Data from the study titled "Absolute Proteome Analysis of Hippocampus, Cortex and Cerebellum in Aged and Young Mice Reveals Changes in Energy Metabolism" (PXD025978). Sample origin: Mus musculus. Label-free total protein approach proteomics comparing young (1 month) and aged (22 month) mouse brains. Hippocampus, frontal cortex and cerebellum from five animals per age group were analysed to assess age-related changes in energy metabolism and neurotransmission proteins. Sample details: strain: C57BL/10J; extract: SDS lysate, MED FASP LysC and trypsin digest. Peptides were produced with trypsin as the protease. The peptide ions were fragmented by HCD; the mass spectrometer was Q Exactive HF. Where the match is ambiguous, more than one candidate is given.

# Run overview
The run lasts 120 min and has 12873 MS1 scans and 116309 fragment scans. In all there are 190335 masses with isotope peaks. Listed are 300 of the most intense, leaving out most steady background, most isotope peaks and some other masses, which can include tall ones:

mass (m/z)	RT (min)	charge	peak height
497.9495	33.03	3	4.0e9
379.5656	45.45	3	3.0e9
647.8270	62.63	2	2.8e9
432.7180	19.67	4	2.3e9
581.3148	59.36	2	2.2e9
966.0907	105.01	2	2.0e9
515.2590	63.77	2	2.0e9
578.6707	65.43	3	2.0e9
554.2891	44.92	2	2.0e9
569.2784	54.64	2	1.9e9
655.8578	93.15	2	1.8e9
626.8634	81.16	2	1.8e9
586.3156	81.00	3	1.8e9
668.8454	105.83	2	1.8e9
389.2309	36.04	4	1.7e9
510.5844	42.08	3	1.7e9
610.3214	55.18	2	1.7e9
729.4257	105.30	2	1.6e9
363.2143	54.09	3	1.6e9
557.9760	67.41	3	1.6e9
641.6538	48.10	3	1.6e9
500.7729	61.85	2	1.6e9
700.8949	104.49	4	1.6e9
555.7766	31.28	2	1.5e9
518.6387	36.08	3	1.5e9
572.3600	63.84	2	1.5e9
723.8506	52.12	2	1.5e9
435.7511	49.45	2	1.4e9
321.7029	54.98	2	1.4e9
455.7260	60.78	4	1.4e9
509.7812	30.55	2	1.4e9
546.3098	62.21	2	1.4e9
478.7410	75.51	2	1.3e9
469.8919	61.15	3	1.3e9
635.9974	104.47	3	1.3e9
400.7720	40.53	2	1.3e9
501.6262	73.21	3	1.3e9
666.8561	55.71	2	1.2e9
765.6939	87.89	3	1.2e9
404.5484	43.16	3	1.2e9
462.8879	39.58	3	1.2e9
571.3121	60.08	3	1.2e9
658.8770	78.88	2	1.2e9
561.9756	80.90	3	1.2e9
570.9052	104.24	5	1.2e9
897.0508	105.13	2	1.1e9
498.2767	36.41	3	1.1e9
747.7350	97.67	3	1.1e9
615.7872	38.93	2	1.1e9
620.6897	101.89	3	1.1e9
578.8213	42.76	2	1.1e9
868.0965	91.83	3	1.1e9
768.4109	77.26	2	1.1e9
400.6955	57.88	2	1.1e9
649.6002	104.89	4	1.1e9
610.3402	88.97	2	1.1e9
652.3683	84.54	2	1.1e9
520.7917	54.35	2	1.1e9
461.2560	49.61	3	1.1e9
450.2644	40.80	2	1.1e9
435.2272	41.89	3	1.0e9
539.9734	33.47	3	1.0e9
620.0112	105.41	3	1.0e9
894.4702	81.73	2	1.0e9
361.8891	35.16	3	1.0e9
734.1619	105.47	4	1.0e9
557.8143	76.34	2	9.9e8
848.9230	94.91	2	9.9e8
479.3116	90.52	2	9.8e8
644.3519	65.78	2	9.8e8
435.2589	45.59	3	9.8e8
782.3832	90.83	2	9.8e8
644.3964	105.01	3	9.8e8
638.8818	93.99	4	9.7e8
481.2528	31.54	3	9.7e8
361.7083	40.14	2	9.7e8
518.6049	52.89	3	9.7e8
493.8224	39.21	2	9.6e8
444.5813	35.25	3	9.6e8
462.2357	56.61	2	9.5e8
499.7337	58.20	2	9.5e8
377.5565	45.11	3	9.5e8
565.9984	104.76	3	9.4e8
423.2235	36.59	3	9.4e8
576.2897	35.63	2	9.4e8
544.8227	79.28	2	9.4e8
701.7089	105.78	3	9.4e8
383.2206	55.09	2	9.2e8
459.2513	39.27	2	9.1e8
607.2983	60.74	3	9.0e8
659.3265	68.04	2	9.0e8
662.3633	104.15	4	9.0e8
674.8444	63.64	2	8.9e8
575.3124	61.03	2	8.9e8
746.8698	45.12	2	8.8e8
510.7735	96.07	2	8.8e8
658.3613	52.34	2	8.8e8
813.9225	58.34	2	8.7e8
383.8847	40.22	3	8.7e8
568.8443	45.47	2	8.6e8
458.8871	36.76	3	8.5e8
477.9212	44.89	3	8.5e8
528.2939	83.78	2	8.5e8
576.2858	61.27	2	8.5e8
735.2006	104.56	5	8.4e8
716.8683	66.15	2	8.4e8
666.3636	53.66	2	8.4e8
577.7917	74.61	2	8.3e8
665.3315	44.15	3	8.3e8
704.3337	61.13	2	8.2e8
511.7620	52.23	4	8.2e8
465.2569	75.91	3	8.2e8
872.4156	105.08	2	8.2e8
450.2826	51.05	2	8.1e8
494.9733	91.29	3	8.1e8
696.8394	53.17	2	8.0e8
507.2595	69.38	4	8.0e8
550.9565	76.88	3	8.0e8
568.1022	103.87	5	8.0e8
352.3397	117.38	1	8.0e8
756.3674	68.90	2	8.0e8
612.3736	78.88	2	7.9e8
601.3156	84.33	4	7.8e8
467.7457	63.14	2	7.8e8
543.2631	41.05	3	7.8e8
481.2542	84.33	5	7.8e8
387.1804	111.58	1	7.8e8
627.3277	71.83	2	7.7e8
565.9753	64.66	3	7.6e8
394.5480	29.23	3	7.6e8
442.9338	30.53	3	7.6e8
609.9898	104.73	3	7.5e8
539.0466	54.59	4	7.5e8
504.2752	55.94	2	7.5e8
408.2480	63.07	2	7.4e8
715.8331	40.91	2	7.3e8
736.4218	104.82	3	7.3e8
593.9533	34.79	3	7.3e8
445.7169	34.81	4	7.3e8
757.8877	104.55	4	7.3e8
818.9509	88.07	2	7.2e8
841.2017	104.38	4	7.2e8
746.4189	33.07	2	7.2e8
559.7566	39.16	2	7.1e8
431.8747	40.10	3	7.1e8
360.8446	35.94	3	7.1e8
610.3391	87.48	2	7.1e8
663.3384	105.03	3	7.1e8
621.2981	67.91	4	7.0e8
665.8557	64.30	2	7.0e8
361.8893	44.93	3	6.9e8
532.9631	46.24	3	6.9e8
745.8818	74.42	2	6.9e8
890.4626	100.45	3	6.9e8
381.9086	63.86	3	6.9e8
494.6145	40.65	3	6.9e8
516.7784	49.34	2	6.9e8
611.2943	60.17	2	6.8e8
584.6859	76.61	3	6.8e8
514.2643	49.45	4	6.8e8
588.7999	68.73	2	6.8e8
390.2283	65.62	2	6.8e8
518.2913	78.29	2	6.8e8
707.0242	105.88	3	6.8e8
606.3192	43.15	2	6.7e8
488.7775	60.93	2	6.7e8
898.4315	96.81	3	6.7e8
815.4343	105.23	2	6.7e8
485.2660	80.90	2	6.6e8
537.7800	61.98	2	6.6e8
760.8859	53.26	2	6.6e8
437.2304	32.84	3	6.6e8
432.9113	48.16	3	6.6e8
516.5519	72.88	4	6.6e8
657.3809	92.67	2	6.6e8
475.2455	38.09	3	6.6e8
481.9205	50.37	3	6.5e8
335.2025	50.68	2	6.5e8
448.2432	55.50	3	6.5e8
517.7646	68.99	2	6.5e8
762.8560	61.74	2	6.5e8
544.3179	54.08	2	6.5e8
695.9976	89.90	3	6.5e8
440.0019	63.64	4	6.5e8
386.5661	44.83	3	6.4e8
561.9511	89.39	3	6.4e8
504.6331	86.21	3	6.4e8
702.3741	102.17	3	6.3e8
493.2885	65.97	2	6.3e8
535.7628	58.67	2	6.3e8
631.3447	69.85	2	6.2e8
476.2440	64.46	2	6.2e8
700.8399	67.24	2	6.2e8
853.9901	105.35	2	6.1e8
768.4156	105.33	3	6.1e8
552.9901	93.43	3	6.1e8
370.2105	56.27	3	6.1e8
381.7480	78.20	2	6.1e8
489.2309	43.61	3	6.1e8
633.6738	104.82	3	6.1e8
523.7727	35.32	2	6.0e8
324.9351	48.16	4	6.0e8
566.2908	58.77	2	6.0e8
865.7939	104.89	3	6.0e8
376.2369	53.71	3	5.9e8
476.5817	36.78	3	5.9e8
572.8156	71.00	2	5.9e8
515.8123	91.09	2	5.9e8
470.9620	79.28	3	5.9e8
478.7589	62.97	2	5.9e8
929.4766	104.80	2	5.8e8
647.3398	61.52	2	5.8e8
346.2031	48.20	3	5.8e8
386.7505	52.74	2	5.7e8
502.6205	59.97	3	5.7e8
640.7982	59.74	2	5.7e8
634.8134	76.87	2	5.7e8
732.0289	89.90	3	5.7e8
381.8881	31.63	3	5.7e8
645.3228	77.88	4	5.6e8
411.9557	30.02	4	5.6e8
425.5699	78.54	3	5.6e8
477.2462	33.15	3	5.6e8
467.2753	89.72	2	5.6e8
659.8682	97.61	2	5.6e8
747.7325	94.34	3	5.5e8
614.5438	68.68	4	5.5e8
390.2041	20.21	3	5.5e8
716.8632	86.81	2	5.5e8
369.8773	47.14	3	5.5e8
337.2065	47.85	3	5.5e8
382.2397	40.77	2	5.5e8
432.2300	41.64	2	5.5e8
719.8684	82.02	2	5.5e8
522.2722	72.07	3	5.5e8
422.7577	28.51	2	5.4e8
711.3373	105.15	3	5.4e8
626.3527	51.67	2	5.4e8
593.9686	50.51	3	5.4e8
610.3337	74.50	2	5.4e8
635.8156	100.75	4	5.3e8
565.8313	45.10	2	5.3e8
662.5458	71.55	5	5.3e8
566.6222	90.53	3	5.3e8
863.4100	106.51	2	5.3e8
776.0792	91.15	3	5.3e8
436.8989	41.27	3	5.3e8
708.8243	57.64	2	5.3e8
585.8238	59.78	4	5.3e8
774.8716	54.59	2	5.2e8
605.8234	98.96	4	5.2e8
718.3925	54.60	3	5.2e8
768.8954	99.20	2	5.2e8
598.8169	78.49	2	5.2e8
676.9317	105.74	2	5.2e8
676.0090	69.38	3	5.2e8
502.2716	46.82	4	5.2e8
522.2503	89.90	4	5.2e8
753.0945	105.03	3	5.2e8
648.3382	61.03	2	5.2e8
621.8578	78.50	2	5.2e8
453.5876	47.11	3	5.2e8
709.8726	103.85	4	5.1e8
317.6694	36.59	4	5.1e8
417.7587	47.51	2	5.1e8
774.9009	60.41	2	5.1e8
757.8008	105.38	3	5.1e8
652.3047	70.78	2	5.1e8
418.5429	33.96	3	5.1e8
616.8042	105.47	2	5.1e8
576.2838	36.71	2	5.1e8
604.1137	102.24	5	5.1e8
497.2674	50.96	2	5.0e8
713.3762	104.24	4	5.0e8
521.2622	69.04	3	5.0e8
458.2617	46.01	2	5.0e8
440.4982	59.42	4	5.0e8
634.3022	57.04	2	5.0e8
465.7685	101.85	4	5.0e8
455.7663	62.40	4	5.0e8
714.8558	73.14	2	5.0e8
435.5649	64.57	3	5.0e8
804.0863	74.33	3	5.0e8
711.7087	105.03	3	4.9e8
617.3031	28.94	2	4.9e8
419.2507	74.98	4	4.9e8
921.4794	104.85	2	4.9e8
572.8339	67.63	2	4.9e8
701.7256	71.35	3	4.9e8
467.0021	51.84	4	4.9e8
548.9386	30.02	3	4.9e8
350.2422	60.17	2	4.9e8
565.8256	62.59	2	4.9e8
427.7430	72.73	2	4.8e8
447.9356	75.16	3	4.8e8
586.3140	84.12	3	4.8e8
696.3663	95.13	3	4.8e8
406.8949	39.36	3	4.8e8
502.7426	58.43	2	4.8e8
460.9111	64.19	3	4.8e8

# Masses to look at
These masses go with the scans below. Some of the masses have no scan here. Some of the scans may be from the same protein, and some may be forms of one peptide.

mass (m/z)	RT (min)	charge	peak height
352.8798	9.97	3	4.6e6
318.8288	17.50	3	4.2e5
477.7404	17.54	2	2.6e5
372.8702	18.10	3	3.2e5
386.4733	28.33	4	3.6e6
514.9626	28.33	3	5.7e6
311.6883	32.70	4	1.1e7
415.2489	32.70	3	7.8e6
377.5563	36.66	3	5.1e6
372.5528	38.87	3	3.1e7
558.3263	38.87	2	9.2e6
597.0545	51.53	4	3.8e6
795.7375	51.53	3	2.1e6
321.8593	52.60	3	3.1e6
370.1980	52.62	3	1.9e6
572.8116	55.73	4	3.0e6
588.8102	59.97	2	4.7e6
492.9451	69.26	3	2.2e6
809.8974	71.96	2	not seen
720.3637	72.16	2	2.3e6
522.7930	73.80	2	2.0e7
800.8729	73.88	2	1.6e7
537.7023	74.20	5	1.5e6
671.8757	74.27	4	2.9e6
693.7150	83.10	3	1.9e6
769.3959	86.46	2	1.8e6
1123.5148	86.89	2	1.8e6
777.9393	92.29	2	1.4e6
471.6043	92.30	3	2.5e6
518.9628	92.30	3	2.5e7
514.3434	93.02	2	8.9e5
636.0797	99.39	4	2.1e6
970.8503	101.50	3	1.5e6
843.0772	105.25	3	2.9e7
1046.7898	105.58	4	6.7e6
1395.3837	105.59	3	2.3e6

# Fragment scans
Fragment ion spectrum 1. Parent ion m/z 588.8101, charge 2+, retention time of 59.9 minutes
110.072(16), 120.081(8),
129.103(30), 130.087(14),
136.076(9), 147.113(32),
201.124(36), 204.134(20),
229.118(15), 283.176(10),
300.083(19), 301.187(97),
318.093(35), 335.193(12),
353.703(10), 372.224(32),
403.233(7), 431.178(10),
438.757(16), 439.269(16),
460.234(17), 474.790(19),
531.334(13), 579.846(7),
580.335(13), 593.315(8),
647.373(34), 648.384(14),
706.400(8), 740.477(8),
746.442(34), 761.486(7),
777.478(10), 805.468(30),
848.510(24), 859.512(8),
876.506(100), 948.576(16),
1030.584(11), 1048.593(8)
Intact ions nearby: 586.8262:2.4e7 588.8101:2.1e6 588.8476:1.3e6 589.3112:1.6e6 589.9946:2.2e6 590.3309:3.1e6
Fragment assignments: 147.11 is y1 +K; 335.19 is y3 +ST; 647.37 is y7; 746.44 is y8 +V; 318.09 is b3 +DSD; 431.18 is b4 +I; 129.10 is y1-H2O; 130.09 is y1-NH3; 300.08 is b3-H2O
Best match: DSDIVGAAISTK
Confidence: 90%
Source protein: XK-related protein 7 (Xkr7, Q5GH64)

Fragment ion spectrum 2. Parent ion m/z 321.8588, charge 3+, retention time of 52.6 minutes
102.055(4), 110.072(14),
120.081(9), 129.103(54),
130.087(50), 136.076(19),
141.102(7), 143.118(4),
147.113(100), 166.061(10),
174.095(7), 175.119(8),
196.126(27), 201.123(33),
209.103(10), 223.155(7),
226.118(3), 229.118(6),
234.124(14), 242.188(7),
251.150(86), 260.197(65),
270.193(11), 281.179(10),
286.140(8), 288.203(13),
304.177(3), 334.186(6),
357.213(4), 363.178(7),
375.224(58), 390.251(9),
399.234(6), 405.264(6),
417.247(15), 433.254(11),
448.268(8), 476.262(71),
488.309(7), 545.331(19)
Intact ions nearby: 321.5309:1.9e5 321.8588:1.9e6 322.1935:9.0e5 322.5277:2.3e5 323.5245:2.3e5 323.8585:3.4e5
Fragment assignments: 147.11 is y1 +K; 260.20 is y2 +L; 375.22 is y3 +D; 488.31 is y4 +L; 545.33 is y5 +G; 357.21 is y7^2 +AP; 251.15 is b2 +LH; 476.26 is b5 +APG; 129.10 is y1-H2O; 130.09 is y1-NH3; 242.19 is y2-H2O; 304.18 is b3-H2O; 223.16 is a2; 448.27 is a5; 201.12 is LD-CO internal; 209.10 is HA internal; 226.12 is APG internal; 229.12 is LD internal; 286.14 is GLD internal; 363.18 is HAPG internal; 110.07 is H immonium
Best match: LHAPGLDLK
Confidence: 99%
Source protein: AHNAK nucleoprotein (Ahnak, E9Q616)

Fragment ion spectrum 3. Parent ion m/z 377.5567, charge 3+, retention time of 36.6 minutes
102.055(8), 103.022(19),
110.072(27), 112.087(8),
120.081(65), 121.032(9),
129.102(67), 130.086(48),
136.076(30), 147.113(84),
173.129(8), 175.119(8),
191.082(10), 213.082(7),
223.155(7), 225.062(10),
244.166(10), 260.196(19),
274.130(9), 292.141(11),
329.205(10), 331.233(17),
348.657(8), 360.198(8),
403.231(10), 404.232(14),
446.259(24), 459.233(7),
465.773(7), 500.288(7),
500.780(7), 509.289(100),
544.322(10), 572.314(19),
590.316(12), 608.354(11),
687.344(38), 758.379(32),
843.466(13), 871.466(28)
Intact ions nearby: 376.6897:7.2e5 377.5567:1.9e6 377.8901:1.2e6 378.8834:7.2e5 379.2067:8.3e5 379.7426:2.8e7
Fragment assignments: 147.11 is y1 +K; 260.20 is y2 +L; 331.23 is y3 +A; 446.26 is y4 +D; 465.77 is y8^2; 509.29 is y9^2 +S; 572.31 is b5; 871.47 is b8 +IDA; 129.10 is y1-H2O; 130.09 is y1-NH3; 500.29 is y9-H2O^2; 500.78 is y9-NH3^2; 173.13 is a2; 544.32 is a5; 843.47 is a8; 459.23 is SRQS internal; 112.09 is R-NH3 immonium
Best match: ISRQSIDALK
Confidence: 99%
Source protein: Eukaryotic translation initiation factor 5B (Eif5b, Q05D44)

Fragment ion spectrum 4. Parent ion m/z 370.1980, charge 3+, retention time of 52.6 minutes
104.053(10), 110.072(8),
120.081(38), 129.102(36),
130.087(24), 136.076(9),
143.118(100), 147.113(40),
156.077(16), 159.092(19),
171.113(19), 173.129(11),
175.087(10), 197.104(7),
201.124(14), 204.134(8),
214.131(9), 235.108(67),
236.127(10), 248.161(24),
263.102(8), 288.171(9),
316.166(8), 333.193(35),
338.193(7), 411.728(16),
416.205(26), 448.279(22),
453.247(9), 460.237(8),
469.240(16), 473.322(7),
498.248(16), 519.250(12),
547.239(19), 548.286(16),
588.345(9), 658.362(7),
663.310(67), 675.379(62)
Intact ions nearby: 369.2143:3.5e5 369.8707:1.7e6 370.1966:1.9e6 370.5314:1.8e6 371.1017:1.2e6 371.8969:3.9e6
Fragment assignments: 147.11 is y1 +K; 204.13 is y2 +G; 473.32 is y4 +RI; 588.35 is y5 +D; 675.38 is y6 +S; 338.19 is y6^2; 411.73 is y7^2 +F; 469.24 is y8^2 +D; 171.11 is b2 +GL; 129.10 is y1-H2O; 130.09 is y1-NH3; 460.24 is y8-H2O^2; 143.12 is a2; 235.11 is FS internal; 263.10 is DF internal; 120.08 is F immonium
Best match: GLDFSDRIGK picked at isotope +1
Confidence: 90%
Source protein: Dynactin subunit 2 (Dctn2, Q99KJ8)

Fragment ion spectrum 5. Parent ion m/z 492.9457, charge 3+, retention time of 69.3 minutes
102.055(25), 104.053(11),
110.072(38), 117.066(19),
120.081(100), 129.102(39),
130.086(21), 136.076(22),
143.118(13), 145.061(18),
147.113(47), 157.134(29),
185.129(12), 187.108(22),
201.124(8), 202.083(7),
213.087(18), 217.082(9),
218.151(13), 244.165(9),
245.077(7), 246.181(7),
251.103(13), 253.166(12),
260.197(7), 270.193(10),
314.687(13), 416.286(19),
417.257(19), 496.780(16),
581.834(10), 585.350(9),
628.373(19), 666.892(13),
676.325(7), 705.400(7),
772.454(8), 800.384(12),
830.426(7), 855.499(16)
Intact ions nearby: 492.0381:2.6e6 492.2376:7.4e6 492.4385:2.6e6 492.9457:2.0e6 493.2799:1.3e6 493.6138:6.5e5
Fragment assignments: 147.11 is y1 +K; 246.18 is y2 +V; 416.29 is y4 +IG; 628.37 is y6 +PD; 314.69 is y6^2; 855.50 is y9 +GAV; 496.78 is y10^2 +H; 581.83 is y12^2 +GL; 666.89 is y14^2 +GL; 145.06 is b2 +GS; 202.08 is b3 +G; 129.10 is y1-H2O; 130.09 is y1-NH3; 117.07 is a2; 110.07 is H immonium
Best match: GSGLGLHGAVPDIGVK
Confidence: 99%
Source protein: AHNAK nucleoprotein (Ahnak, E9Q616)

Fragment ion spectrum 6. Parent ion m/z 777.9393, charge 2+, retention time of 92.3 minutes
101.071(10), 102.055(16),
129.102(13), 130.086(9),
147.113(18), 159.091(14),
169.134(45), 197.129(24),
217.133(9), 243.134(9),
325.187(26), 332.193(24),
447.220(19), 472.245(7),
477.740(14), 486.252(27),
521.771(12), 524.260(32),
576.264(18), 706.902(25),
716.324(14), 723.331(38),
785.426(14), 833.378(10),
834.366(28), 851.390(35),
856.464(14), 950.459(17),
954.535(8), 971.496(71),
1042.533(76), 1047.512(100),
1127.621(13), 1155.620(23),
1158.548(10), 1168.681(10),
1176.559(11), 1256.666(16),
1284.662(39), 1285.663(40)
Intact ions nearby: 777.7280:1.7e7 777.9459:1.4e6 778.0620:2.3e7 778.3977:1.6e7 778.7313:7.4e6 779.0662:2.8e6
Fragment assignments: 147.11 is y1 +K; 954.54 is y7; 1168.68 is y9 +TL; 706.90 is y11^2 +PF; 129.10 is y1-H2O; 130.09 is y1-NH3; 102.06 is E immonium
Best match: AAPFTLEYRVFLK
Confidence: 90%
Source protein: Inorganic pyrophosphatase (Ppa1, Q9D819)
Further peaks fit a co-eluting peptide: WERLTVADALEPVQFEDGQK [z=3] - 332.19 is y3; 447.22 is y4; 576.26 is y5; 723.33 is y6; 785.43 is b6; 851.39 is y7; 856.46 is b7; 950.46 is y8; 971.50 is b8; 1042.53 is b9; 1047.51 is y9; 1155.62 is b10; 1176.56 is y10; 1284.66 is b11

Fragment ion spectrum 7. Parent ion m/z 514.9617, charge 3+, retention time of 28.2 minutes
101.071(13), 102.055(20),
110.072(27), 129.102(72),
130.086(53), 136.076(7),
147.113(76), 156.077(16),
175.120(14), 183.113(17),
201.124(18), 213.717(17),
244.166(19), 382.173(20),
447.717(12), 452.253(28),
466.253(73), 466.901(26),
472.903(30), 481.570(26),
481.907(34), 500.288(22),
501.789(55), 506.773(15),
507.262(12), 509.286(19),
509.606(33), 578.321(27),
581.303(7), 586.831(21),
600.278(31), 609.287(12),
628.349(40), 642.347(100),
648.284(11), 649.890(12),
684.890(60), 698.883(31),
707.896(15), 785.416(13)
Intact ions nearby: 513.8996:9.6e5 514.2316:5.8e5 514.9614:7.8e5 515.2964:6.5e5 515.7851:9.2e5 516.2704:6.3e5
Fragment assignments: 147.11 is y1 +K; 201.12 is b2 +TV; 578.32 is b11^2; 642.35 is b12^2 +Q; 698.88 is b13^2 +I; 129.10 is y1-H2O; 130.09 is y1-NH3; 183.11 is b2-H2O; 509.29 is parent-NH3^3; 101.07 is Q immonium; 102.06 is E immonium
Best match: TVRGSLERQAGQIK
Confidence: 90%
Source protein: Caveolae-associated protein 1 (Cavin1, O54724)

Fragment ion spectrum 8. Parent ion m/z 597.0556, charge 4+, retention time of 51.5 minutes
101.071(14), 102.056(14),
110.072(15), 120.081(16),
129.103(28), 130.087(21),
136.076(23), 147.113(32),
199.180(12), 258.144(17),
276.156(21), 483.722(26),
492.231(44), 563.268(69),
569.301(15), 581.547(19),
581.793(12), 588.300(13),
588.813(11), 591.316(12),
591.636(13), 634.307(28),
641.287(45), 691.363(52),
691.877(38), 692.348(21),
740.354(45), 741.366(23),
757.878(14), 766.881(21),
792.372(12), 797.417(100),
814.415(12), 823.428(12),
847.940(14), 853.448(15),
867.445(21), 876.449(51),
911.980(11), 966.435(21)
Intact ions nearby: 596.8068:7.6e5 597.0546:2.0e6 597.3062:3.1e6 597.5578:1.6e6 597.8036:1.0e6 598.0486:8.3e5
Fragment assignments: 147.11 is y1 +K; 276.16 is y2 +E; 492.23 is y4 +SE; 563.27 is y5 +A; 634.31 is y6 +A; 792.37 is y8 +TG; 766.88 is y15^2; 823.43 is y16^2 +L; 641.29 is b5; 740.35 is b6 +V; 853.45 is b7 +L; 797.42 is b14^2; 847.94 is b15^2 +T; 876.45 is b16^2 +G; 911.98 is b17^2 +A; 129.10 is y1-H2O; 130.09 is y1-NH3; 258.14 is y2-H2O; 757.88 is y15-H2O^2; 814.42 is y16-H2O^2; 867.45 is b16-H2O^2; 102.06 is E immonium
Best match: RPEEEVLTLRGTPDTGAASEEK
Confidence: 99%
Source protein: Eukaryotic translation initiation factor 5B (Eif5b, Q05D44)

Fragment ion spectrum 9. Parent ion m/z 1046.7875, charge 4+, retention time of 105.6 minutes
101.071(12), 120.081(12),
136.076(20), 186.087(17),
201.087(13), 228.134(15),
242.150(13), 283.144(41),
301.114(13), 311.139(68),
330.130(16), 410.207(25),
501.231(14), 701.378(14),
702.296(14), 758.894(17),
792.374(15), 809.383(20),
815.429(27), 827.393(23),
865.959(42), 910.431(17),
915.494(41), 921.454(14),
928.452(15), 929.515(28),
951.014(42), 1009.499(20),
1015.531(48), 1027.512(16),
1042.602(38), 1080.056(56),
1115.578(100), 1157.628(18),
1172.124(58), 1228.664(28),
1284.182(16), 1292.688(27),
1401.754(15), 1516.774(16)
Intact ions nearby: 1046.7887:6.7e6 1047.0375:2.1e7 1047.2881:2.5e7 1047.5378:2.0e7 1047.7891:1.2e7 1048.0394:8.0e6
Fragment assignments: 929.52 is y9; 1042.60 is y10 +L; 1157.63 is y11 +D; 1401.75 is y13 +ML; 701.38 is y13^2; 1516.77 is y14 +D; 758.89 is y14^2; 815.43 is y15^2 +L; 865.96 is y16^2 +T; 915.49 is y17^2 +V; 951.01 is y18^2 +A; 1015.53 is y19^2 +E; 1080.06 is y20^2 +E; 1115.58 is y21^2 +A; 1172.12 is y22^2 +L; 1228.66 is y23^2 +L; 1292.69 is y24^2 +Q; 311.14 is b2 +YF; 410.21 is b3 +V; 827.39 is b8; 928.45 is b9 +T; 1027.51 is b10 +V; 1284.18 is y24-NH3^2; 809.38 is b8-H2O; 910.43 is b9-H2O; 1009.50 is b10-H2O; 283.14 is a2; 186.09 is NA internal; 201.09 is AE internal; 228.13 is VQ internal; 242.15 is QL internal; 301.11 is NAD internal; 330.13 is AEE internal; 101.07 is Q immonium; 120.08 is F immonium; 136.08 is Y immonium
Best match: YFVSSGSVTVNADSSVQLLAEEAVTLDMLDLGAARANLEK
Confidence: 99%
Source protein: ATP synthase F(1) complex subunit delta, mitochondrial (Atp5f1d, Q9D3D9)

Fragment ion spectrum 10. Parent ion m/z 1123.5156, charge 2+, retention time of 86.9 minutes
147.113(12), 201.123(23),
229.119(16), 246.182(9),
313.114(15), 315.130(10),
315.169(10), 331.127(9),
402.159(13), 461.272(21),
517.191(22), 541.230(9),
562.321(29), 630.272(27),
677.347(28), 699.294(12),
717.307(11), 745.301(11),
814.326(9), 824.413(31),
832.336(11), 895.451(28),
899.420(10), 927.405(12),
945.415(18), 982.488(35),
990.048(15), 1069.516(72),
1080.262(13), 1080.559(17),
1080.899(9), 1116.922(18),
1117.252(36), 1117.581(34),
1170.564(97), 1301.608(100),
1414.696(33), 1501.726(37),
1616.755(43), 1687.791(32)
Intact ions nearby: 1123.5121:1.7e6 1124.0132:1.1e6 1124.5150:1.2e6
Fragment assignments: no assignments
Best match: unknown

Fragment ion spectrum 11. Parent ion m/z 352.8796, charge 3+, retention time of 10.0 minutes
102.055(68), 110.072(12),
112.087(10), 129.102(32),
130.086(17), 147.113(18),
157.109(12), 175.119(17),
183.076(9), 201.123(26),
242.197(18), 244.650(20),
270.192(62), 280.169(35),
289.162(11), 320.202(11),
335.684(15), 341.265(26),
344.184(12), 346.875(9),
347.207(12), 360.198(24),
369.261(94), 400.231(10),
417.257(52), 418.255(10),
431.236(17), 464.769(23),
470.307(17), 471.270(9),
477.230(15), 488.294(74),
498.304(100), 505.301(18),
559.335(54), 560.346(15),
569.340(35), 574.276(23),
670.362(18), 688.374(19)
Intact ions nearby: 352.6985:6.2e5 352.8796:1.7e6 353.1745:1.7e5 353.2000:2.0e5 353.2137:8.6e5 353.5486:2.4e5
Fragment assignments: 147.11 is y1 +K; 417.26 is y3 +NR; 488.29 is y4 +A; 244.65 is y4^2; 559.34 is y5 +A; 280.17 is y5^2; 688.37 is y6 +E; 270.19 is b2 +RI; 369.26 is b3 +V; 498.30 is b4 +E; 569.34 is b5 +A; 129.10 is y1-H2O; 130.09 is y1-NH3; 400.23 is y3-NH3; 471.27 is y4-NH3; 670.36 is y6-H2O; 335.68 is y6-H2O^2; 242.20 is a2; 341.27 is a3; 470.31 is a4; 346.88 is parent-H2O^3; 347.21 is parent-NH3^3; 102.06 is E immonium; 112.09 is R-NH3 immonium
Best match: RIVEAANRK
Confidence: 90%
Source protein: NADH dehydrogenase [ubiquinone] 1 alpha subcomplex assembly factor 2 (Ndufaf2, Q59J78)

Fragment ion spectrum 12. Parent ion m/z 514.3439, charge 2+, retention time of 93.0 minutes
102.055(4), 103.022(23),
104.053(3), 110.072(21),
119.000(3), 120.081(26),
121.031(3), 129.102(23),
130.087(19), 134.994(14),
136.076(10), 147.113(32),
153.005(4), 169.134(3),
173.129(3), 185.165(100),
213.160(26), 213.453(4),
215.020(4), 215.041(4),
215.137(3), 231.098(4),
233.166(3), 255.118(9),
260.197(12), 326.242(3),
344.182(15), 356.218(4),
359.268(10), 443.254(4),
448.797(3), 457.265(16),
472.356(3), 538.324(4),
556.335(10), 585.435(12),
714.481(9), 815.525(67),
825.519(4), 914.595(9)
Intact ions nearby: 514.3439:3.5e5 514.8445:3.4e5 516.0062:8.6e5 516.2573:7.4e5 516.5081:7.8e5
Fragment assignments: 147.11 is y1 +K; 260.20 is y2 +L; 359.27 is y3 +V; 472.36 is y4 +L; 585.44 is y5 +L; 714.48 is y6 +E; 815.53 is y7 +T; 914.60 is y8 +V; 213.16 is b2 +LV; 443.25 is b4 +TE; 556.34 is b5 +L; 129.10 is y1-H2O; 130.09 is y1-NH3; 448.80 is y8-H2O^2; 538.32 is b5-H2O; 185.17 is a2; 231.10 is TE internal; 326.24 is LLV internal; 344.18 is TEL internal; 356.22 is ELL internal; 457.27 is TELL internal; 102.06 is E immonium
Best match: LVTELLVLK
Confidence: 99%
Source protein: MKIAA0706 protein (Kif1c, Q6A011)

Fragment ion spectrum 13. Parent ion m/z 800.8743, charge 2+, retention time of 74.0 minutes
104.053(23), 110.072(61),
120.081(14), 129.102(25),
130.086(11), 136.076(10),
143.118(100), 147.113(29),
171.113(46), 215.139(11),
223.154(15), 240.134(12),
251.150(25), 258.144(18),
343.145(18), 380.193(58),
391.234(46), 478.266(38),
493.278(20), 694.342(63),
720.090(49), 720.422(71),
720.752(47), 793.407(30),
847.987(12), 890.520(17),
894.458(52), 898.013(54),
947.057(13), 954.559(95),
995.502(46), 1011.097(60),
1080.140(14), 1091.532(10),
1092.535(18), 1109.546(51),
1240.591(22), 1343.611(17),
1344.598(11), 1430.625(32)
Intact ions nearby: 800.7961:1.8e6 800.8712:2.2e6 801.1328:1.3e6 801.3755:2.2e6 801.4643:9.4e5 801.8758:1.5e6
Fragment assignments: 147.11 is y1 +K; 391.23 is y3 +PF; 478.27 is y4 +S; 694.34 is y6 +SE; 793.41 is y7 +V; 894.46 is y8 +T; 995.50 is y9 +T; 1109.55 is y10 +N; 1240.59 is y11 +M; 1343.61 is y12 +C; 1430.63 is y13 +S; 171.11 is b2 +GI; 258.14 is b3 +S; 129.10 is y1-H2O; 130.09 is y1-NH3; 1091.53 is y10-H2O; 1092.54 is y10-NH3; 240.13 is b3-H2O; 343.15 is b4-H2O; 143.12 is a2; 104.05 is M immonium; 120.08 is F immonium
Best match: GISCMNTTVSESPFK
Confidence: 99%
Source protein: Inorganic pyrophosphatase (Ppa1, Q9D819)

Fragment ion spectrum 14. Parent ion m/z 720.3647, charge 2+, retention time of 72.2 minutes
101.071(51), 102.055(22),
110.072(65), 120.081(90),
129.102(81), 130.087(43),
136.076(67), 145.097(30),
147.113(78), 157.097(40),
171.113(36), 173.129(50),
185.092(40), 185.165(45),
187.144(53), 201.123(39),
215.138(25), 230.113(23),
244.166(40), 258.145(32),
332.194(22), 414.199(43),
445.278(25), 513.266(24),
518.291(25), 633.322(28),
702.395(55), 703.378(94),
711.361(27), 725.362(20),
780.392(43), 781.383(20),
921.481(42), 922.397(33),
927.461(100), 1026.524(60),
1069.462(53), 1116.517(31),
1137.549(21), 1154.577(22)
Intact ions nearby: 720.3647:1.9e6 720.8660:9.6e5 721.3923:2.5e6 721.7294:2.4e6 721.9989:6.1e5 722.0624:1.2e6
Fragment assignments: 147.11 is y1 +K; 518.29 is y5; 633.32 is y6 +D; 780.39 is y7 +F; 927.46 is y8 +F; 1026.52 is y9 +V; 1154.58 is y10 +Q; 185.09 is b2 +SP; 414.20 is b4 +TQ; 513.27 is b5 +V; 129.10 is y1-H2O; 130.09 is y1-NH3; 1137.55 is y10-NH3; 157.10 is a2; 258.15 is a3; 711.36 is parent-H2O^2; 230.11 is TQ internal; 101.07 is Q immonium; 120.08 is F immonium
Best match: SPTQVFFDSANVK
Confidence: 99%
Source protein: ATP synthase F(1) complex subunit delta, mitochondrial (Atp5f1d, Q9D3D9)

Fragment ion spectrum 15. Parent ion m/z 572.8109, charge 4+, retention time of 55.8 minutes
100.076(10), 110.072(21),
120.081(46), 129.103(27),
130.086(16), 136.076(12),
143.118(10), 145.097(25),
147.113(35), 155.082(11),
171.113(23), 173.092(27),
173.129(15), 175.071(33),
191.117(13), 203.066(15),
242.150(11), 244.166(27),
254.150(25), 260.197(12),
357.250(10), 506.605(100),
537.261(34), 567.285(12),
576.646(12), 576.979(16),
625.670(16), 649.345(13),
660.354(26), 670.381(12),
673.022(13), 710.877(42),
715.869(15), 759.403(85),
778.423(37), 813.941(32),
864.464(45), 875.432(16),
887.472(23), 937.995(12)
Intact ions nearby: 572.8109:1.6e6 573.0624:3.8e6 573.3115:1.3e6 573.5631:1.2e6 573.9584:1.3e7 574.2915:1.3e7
Fragment assignments: 147.11 is y1 +K; 244.17 is y2 +P; 357.25 is y3 +L; 670.38 is y12^2; 778.42 is y14^2 +SE; 813.94 is y15^2 +A; 864.46 is y16^2 +T; 576.65 is y16^3; 938.00 is y17^2 +F; 625.67 is y17^3; 649.35 is y18^3 +A; 673.02 is y19^3 +A; 173.09 is b2 +AT; 129.10 is y1-H2O; 130.09 is y1-NH3; 155.08 is b2-H2O; 254.15 is b3-H2O; 145.10 is a2; 143.12 is VA-CO internal; 171.11 is VA internal; 242.15 is VAA internal; 110.07 is H immonium; 120.08 is F immonium; 576.98 is y16^3 M+1
Best match: ATVAAFTASEGHAHPRVVELPK
Confidence: 99%
Source protein: Protein lin-7 homolog B (Lin7b, O88951)

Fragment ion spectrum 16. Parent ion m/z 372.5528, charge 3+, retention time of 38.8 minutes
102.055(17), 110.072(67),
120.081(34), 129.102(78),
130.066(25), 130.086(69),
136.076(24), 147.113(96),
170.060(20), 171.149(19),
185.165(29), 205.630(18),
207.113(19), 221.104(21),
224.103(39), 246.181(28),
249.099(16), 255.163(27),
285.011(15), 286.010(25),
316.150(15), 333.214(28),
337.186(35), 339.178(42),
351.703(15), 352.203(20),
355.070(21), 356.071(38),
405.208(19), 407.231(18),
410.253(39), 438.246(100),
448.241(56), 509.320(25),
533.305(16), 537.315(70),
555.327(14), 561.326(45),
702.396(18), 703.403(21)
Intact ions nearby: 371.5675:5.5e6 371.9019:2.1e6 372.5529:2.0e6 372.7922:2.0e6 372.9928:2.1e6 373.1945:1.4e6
Fragment assignments: 147.11 is y1 +K; 246.18 is y2 +V; 333.21 is y3 +S; 448.24 is y4 +D; 561.33 is y5 +L; 555.33 is b5; 129.10 is y1-H2O; 130.09 is y1-NH3; 339.18 is b3-H2O; 438.25 is b4-H2O; 537.32 is b5-H2O; 102.06 is a1; 316.15 is LDS internal
Best match: EARVVLDSVK
Confidence: 99%
Source protein: Tubulin-specific chaperone A (Tbca, P48428)

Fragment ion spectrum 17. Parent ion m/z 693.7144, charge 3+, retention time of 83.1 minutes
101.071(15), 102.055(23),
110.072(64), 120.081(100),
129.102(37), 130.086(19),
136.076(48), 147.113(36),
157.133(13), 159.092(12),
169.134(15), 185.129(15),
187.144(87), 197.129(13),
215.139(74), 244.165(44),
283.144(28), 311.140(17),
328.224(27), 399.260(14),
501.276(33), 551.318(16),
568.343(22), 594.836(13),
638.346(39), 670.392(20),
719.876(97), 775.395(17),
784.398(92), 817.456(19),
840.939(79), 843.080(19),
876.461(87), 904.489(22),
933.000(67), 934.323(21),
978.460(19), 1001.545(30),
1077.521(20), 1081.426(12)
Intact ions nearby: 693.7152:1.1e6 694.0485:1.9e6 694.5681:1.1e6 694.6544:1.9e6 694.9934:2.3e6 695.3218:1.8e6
Fragment assignments: 551.32 is y9^2; 638.35 is y11^2 +SS; 719.88 is y12^2 +Y; 784.40 is y13^2 +E; 840.94 is y14^2 +L; 876.46 is y15^2 +A; 933.00 is y16^2 +L; 215.14 is b2 +TI; 328.22 is b3 +L; 399.26 is b4 +A; 775.40 is y13-H2O^2; 197.13 is b2-H2O; 187.14 is a2; 157.13 is LA-CO internal; 185.13 is LA internal; 101.07 is Q immonium; 102.06 is E immonium; 136.08 is Y immonium
Best match: TILALEYSSPATPRLQYR
Confidence: 90%
Source protein: XK-related protein 7 (Xkr7, Q5GH64)
Further peaks fit a co-eluting peptide: APDMSSSEEFPSFGAQVAPK [z=3] - 147.11 is y1; 244.17 is y2; 670.39 is y7; 817.46 is y8; 904.49 is y9; 1001.55 is y10

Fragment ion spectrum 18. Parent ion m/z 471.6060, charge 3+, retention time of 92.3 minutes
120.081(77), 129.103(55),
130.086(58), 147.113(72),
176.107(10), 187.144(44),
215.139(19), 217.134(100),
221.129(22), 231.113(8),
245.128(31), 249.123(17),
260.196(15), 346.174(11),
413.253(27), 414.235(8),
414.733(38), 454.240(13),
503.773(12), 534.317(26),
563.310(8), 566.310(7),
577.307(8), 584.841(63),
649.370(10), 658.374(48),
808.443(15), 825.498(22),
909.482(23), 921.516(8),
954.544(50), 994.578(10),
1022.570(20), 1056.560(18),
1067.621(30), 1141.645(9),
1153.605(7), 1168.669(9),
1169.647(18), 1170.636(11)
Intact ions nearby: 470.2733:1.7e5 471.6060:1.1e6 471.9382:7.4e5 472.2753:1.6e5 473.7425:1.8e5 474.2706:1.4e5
Against scan 6, the neutral mass is about 142.07 Da lighter. The peaks in common include that scan's y1, y7 and y9.
Fragment assignments: 147.11 is y1 +K; 260.20 is y2 +L; 825.50 is y6; 413.25 is y6^2; 954.54 is y7 +E; 1067.62 is y8 +L; 534.32 is y8^2; 1168.67 is y9 +T; 584.84 is y9^2; 658.37 is y10^2 +F; 245.13 is b2 +PF; 346.17 is b3 +T; 454.24 is b7^2; 503.77 is b8^2 +V; 1153.61 is b9 +F; 577.31 is b9^2; 129.10 is y1-H2O; 130.09 is y1-NH3; 649.37 is y10-H2O^2; 217.13 is a2; 187.14 is TL-CO internal; 215.14 is TL internal; 221.13 is FT-CO internal; 231.11 is FT-H2O internal; 249.12 is FT internal; 566.31 is YRVF internal; 120.08 is F immonium
Best match: PFTLEYRVFLK
Confidence: 99%
Source protein: Inorganic pyrophosphatase (Ppa1, Q9D819)

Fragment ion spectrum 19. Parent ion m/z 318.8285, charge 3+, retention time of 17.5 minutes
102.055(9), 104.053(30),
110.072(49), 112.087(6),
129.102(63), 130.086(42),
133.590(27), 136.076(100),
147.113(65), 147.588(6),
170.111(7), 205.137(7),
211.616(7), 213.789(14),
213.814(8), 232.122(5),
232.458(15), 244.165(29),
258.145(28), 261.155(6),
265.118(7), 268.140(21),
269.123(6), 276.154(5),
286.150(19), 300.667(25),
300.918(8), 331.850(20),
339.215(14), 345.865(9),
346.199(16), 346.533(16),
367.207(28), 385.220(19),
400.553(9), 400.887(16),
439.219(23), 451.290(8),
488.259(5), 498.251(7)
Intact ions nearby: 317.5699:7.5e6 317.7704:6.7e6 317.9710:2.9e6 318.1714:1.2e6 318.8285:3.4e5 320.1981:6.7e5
Fragment assignments: 147.11 is y1 +K; 276.15 is y2 +E; 439.22 is y3 +Y; 286.15 is b2 +ER; 385.22 is b3 +V; 129.10 is y1-H2O; 130.09 is y1-NH3; 258.15 is y2-H2O; 268.14 is b2-H2O; 269.12 is b2-NH3; 367.21 is b3-H2O; 498.25 is b4-H2O; 102.06 is a1; 104.05 is M immonium; 112.09 is R-NH3 immonium; 136.08 is Y immonium
Best match: ERVMYEK
Confidence: 98%
Source protein: Tubulin-specific chaperone A (Tbca, P48428)

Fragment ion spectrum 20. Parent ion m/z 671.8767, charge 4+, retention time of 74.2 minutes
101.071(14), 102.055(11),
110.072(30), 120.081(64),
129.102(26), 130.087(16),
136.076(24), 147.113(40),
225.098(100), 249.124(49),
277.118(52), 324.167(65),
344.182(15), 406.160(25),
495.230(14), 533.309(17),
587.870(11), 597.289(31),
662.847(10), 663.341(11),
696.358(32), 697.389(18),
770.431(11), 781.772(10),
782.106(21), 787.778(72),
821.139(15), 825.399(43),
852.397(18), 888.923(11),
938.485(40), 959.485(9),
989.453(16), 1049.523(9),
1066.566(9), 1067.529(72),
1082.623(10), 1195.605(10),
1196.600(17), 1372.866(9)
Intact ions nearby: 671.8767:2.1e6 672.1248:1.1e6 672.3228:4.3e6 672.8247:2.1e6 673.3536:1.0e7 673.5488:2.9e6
Fragment assignments: 147.11 is y1 +K; 852.40 is y8; 989.45 is y9 +H; 495.23 is y9^2; 787.78 is y22^3; 225.10 is b2 +SH; 324.17 is b3 +V; 129.10 is y1-H2O; 130.09 is y1-NH3; 101.07 is Q immonium; 102.06 is E immonium; 110.07 is H immonium
Best match: SHVPTLQVLRPGLVVVHTEDGTTTK
Confidence: 60%
Source protein: ATP synthase F(1) complex subunit delta, mitochondrial (Atp5f1d, Q9D3D9), if the peptide is right

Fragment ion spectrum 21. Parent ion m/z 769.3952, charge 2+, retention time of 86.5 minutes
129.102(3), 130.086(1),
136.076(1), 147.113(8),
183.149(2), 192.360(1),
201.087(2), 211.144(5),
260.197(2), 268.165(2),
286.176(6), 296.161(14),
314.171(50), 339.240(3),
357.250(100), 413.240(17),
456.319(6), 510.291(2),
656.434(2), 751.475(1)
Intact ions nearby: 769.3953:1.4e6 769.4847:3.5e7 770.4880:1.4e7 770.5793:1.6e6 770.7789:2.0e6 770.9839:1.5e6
Fragment assignments: 147.11 is y1 +K; 129.10 is y1-H2O; 130.09 is y1-NH3; 136.08 is Y immonium
Best match: AYTDLQQILESEK
Confidence: 55%
Source protein: Tubulin-specific chaperone A (Tbca, P48428), if the peptide is right

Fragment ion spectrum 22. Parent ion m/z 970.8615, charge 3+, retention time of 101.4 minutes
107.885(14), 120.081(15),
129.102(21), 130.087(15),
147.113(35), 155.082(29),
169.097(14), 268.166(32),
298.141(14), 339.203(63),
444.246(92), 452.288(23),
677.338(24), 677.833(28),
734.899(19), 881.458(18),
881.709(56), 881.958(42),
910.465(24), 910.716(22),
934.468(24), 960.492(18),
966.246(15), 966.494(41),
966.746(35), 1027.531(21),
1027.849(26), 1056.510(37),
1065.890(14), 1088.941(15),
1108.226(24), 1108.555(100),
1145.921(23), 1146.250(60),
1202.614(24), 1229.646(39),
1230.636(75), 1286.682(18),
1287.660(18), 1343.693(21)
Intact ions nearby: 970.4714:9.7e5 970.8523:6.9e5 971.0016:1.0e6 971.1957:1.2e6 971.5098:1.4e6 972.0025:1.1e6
Fragment assignments: 147.11 is y1 +K; 1229.65 is y12; 1343.69 is y13 +N; 1286.68 is y25^2; 155.08 is b2 +PG; 268.17 is b3 +L; 339.20 is b4 +A; 452.29 is b5 +I; 734.90 is b15^2; 129.10 is y1-H2O; 130.09 is y1-NH3
Best match: PGLAIGGNIQAPHLEVNPSSVNIEGLEGK
Confidence: 85%
Source protein: AHNAK nucleoprotein (Ahnak, E9Q616)

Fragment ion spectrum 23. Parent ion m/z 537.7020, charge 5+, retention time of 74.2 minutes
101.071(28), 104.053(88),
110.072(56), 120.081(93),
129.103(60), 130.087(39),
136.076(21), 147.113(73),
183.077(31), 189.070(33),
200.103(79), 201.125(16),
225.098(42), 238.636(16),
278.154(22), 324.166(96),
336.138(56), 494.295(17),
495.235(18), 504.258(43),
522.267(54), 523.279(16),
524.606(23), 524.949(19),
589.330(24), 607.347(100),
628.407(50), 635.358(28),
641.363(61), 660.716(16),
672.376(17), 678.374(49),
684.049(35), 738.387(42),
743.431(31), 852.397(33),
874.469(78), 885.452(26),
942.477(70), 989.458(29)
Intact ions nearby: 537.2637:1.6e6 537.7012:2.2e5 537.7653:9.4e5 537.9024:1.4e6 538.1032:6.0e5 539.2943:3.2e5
Fragment assignments: 147.11 is y1 +K; 852.40 is y8; 989.46 is y9 +H; 495.24 is y9^2; 641.36 is y18^3; 684.05 is y19^3 +Q; 225.10 is b2 +SH; 324.17 is b3 +V; 522.27 is b5 +PT; 635.36 is b6 +L; 129.10 is y1-H2O; 130.09 is y1-NH3; 504.26 is b5-H2O; 101.07 is Q immonium; 110.07 is H immonium
Best match: SHVPTLQVLRPGLVVVHTEDGTTTK
Confidence: 90%
Source protein: ATP synthase F(1) complex subunit delta, mitochondrial (Atp5f1d, Q9D3D9)

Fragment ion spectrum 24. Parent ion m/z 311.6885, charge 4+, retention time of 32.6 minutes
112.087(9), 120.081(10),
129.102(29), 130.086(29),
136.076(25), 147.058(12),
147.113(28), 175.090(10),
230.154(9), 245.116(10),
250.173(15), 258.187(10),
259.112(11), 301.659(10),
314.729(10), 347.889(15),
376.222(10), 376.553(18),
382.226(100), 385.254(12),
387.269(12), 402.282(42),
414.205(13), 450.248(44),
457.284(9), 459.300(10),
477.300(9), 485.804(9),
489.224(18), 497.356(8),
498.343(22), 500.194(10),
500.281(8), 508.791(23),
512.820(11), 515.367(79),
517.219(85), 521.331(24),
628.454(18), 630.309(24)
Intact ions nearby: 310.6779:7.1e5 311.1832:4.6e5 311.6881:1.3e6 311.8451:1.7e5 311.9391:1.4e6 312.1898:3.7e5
Fragment assignments: 147.11 is y1 +K; 402.28 is y3 +RV; 515.37 is y4 +I; 258.19 is y4^2; 628.45 is y5 +I; 314.73 is y5^2; 521.33 is y9^2; 347.89 is y9^3; 382.23 is y10^3 +C; 129.10 is y1-H2O; 130.09 is y1-NH3; 385.25 is y3-NH3; 497.36 is y4-H2O; 498.34 is y4-NH3; 477.30 is y8-NH3^2; 512.82 is y9-NH3^2; 175.09 is a2; 112.09 is R-NH3 immonium
Best match: VCARGEIIRVK
Confidence: 99%
Source protein: Inorganic pyrophosphatase (Ppa1, Q9D819)

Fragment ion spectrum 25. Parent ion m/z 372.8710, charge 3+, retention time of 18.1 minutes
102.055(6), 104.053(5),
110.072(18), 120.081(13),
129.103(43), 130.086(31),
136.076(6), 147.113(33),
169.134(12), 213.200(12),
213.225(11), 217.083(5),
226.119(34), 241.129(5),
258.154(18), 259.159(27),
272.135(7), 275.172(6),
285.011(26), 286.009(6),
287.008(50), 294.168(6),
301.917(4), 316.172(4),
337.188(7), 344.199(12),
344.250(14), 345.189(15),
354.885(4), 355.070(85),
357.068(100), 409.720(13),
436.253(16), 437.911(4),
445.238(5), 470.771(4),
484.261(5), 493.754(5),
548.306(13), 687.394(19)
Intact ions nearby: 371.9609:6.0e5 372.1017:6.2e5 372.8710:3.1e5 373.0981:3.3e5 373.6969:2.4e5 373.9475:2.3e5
Fragment assignments: 147.11 is y1 +K; 275.17 is y3 +AG; 687.39 is y7; 344.20 is y7^2; 409.72 is y8^2 +M; 445.24 is y9^2 +A; 129.10 is y1-H2O; 130.09 is y1-NH3; 104.05 is M immonium
Best match: LNAMANRAAGK
Confidence: 99%
Source protein: Phosphatidylinositol-3-phosphate phosphatase MTMR7 (Mtmr7, Q9Z2C9)

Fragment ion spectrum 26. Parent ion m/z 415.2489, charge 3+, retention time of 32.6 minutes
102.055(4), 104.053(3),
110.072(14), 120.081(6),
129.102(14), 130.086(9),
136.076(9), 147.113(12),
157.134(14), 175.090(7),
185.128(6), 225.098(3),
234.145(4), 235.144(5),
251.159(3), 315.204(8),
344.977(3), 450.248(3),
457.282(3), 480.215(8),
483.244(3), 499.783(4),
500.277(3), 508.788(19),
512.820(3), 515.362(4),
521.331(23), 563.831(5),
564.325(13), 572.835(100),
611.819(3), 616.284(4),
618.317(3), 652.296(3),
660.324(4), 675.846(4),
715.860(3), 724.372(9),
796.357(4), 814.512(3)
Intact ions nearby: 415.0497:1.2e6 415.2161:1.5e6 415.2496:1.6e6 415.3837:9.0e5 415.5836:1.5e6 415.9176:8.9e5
Same neutral mass as scan 24, at another charge and at about the same time. Shared peaks include that scan's y1, y4 and y9^2.
Fragment assignments: 147.11 is y1 +K; 515.36 is y4 +IRV; 814.51 is y7 +GEI; 521.33 is y9^2 +AR; 572.84 is y10^2 +C; 616.28 is b6; 499.78 is b9^2 +IIR; 129.10 is y1-H2O; 130.09 is y1-NH3; 512.82 is y9-NH3^2; 563.83 is y10-H2O^2; 564.33 is y10-NH3^2; 175.09 is a2; 102.06 is E immonium
Best match: VCARGEIIRVK
Confidence: 99%
Source protein: Inorganic pyrophosphatase (Ppa1, Q9D819)

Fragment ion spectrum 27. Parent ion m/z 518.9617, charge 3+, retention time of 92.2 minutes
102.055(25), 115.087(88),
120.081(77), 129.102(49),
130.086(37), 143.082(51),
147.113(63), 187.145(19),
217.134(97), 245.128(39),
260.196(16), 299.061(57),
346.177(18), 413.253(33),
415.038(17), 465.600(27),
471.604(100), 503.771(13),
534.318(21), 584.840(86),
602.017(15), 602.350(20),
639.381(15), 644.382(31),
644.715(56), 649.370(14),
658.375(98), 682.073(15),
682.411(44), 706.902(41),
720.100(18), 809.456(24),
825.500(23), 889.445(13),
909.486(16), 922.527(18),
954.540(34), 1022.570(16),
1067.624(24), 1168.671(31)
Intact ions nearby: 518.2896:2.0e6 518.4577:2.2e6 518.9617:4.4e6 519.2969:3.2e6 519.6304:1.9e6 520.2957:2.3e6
Same neutral mass as scan 6, at another charge and at about the same time. Recurring here: scan 6's y1, y7, y9 and y11^2.
Fragment assignments: 147.11 is y1 +K; 260.20 is y2 +L; 825.50 is y6; 413.25 is y6^2; 954.54 is y7 +E; 1067.62 is y8 +L; 534.32 is y8^2; 1168.67 is y9 +T; 584.84 is y9^2; 658.38 is y10^2 +F; 706.90 is y11^2 +P; 471.60 is y11^3; 143.08 is b2 +AA; 129.10 is y1-H2O; 130.09 is y1-NH3; 649.37 is y10-H2O^2; 115.09 is a2; 217.13 is PF-CO internal; 245.13 is PF internal; 346.18 is PFT internal; 102.06 is E immonium; 120.08 is F immonium
Best match: AAPFTLEYRVFLK
Confidence: 99%
Source protein: Inorganic pyrophosphatase (Ppa1, Q9D819)

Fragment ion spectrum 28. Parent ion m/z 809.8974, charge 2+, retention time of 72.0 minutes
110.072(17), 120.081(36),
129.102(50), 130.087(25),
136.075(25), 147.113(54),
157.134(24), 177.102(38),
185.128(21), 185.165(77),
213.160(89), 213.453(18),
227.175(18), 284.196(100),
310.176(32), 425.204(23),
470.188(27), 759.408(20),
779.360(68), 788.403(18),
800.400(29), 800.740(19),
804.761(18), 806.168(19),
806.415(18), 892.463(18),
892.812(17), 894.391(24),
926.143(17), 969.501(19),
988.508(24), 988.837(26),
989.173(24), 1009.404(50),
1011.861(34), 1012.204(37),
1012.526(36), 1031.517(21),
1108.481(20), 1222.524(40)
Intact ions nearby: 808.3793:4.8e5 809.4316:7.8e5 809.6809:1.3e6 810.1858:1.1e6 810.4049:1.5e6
Fragment assignments: 147.11 is y1 +K; 310.18 is y2 +Y; 425.20 is y3 +N[Deamidated]; 779.36 is y7; 894.39 is y8 +D; 1009.40 is y9 +D; 1108.48 is y10 +V; 1222.52 is y11 +N; 213.16 is b2 +VI; 284.20 is b3 +A; 129.10 is y1-H2O; 130.09 is y1-NH3; 185.17 is a2; 157.13 is IA-CO internal; 185.13 is IA internal; 470.19 is PDAAN[Deamidated] internal; 136.08 is Y immonium
Best match: VIAINVDDPDAAN[Deamidated]YK
Confidence: 90%
Source protein: Inorganic pyrophosphatase (Ppa1, Q9D819)

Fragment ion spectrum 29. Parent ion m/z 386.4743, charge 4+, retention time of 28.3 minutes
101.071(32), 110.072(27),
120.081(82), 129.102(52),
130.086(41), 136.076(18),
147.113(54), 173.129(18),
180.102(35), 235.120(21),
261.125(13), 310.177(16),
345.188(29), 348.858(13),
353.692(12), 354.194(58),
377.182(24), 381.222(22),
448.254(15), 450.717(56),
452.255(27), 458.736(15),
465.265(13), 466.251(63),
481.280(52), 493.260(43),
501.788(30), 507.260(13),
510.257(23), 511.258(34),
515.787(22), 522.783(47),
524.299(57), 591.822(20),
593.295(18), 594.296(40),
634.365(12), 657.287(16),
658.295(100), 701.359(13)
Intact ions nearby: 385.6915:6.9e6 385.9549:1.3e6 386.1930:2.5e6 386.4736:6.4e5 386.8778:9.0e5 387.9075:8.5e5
Fragment assignments: 147.11 is y1 +K; 465.27 is y8^2; 448.25 is y12^3; 481.28 is y13^3 +V; 466.25 is b13^3; 129.10 is y1-H2O; 130.09 is y1-NH3; 173.13 is a2; 101.07 is Q immonium
Best match: TVRGSLERQAGQIK
Confidence: 90%
Source protein: Caveolae-associated protein 1 (Cavin1, O54724)

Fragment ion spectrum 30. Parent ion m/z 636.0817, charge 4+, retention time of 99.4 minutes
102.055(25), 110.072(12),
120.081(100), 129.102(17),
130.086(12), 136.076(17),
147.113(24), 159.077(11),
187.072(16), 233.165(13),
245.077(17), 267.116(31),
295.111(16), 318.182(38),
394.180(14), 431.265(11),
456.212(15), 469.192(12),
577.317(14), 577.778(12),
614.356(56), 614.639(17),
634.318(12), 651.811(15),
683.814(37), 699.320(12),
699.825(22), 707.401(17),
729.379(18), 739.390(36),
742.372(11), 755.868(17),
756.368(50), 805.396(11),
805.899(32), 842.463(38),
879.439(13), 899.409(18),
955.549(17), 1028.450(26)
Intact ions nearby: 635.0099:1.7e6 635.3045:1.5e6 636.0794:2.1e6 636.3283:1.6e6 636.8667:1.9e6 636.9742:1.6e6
Fragment assignments: no assignments
Best match: none found

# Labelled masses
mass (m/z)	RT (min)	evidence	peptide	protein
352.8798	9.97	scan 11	RIVEAANRK	Ndufaf2
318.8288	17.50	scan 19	ERVMYEK	Tbca
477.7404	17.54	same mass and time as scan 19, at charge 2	ERVMYEK	Tbca
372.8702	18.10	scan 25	LNAMANRAAGK	Mtmr7
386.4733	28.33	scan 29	TVRGSLERQAGQIK	Cavin1
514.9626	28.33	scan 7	TVRGSLERQAGQIK	Cavin1
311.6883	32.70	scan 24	VCARGEIIRVK	Ppa1
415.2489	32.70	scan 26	VCARGEIIRVK	Ppa1
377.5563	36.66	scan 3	ISRQSIDALK	Eif5b
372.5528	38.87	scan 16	EARVVLDSVK	Tbca
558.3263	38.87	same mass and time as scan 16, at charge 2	EARVVLDSVK	Tbca
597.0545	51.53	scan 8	RPEEEVLTLRGTPDTGAASEEK	Eif5b
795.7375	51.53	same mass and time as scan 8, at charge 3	RPEEEVLTLRGTPDTGAASEEK	Eif5b
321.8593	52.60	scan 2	LHAPGLDLK	Ahnak
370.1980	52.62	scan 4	GLDFSDRIGK picked at isotope +1	Dctn2
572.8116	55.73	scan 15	ATVAAFTASEGHAHPRVVELPK	Lin7b
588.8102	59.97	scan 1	DSDIVGAAISTK	Xkr7
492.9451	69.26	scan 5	GSGLGLHGAVPDIGVK	Ahnak
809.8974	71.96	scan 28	VIAINVDDPDAAN[Deamidated]YK	Ppa1
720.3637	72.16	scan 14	SPTQVFFDSANVK	Atp5f1d
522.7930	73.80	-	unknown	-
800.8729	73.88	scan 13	GISCMNTTVSESPFK	Ppa1
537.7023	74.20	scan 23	SHVPTLQVLRPGLVVVHTEDGTTTK	Atp5f1d
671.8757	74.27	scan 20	SHVPTLQVLRPGLVVVHTEDGTTTK (uncertain)	Atp5f1d, if the peptide is right
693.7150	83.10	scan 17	TILALEYSSPATPRLQYR	Xkr7
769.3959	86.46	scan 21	AYTDLQQILESEK (uncertain)	Tbca, if the peptide is right
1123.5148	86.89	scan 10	unknown	-
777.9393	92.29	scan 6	AAPFTLEYRVFLK	Ppa1
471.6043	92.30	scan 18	PFTLEYRVFLK	Ppa1
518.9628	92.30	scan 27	AAPFTLEYRVFLK	Ppa1
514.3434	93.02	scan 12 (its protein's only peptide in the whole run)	LVTELLVLK	Kif1c (rests on one peptide)
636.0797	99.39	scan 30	unknown	-
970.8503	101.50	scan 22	PGLAIGGNIQAPHLEVNPSSVNIEGLEGK	Ahnak
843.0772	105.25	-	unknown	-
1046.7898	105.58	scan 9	YFVSSGSVTVNADSSVQLLAEEAVTLDMLDLGAARANLEK	Atp5f1d
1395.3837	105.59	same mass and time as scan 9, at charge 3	YFVSSGSVTVNADSSVQLLAEEAVTLDMLDLGAARANLEK	Atp5f1d

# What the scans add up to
- Scans 1 and 17: 2 peptides of XK-related protein 7 (Xkr7, Q5GH64). These scans cover residues 131-142 and 548-565 of its 580 residues.
- Scans 2, 5 and 22: 3 peptides of AHNAK nucleoprotein (Ahnak, E9Q616). These scans cover residues 347-375, 5104-5112 and 5302-5317 of its 5656 residues.
- Scans 3 and 8: 2 peptides of Eukaryotic translation initiation factor 5B (Eif5b, Q05D44). These scans cover residues 276-297 and 1182-1191 of its 1216 residues.
- Scans 6, 13, 18, 24, 26, 27 and 28: 5 peptides of Inorganic pyrophosphatase (Ppa1, Q9D819). These scans cover residues 10-22, 129-139, 156-170 and 239-253 of its 289 residues.
- Scans 9, 14 and 23: 3 peptides of ATP synthase F(1) complex subunit delta, mitochondrial (Atp5f1d, Q9D3D9). These scans cover residues 44-56 and 72-136 of its 168 residues. Scan 20 may belong here too.
- Scans 16 and 19: 2 peptides of Tubulin-specific chaperone A (Tbca, P48428). These scans cover residues 22-28 and 96-105 of its 108 residues. Scan 21 may belong here too.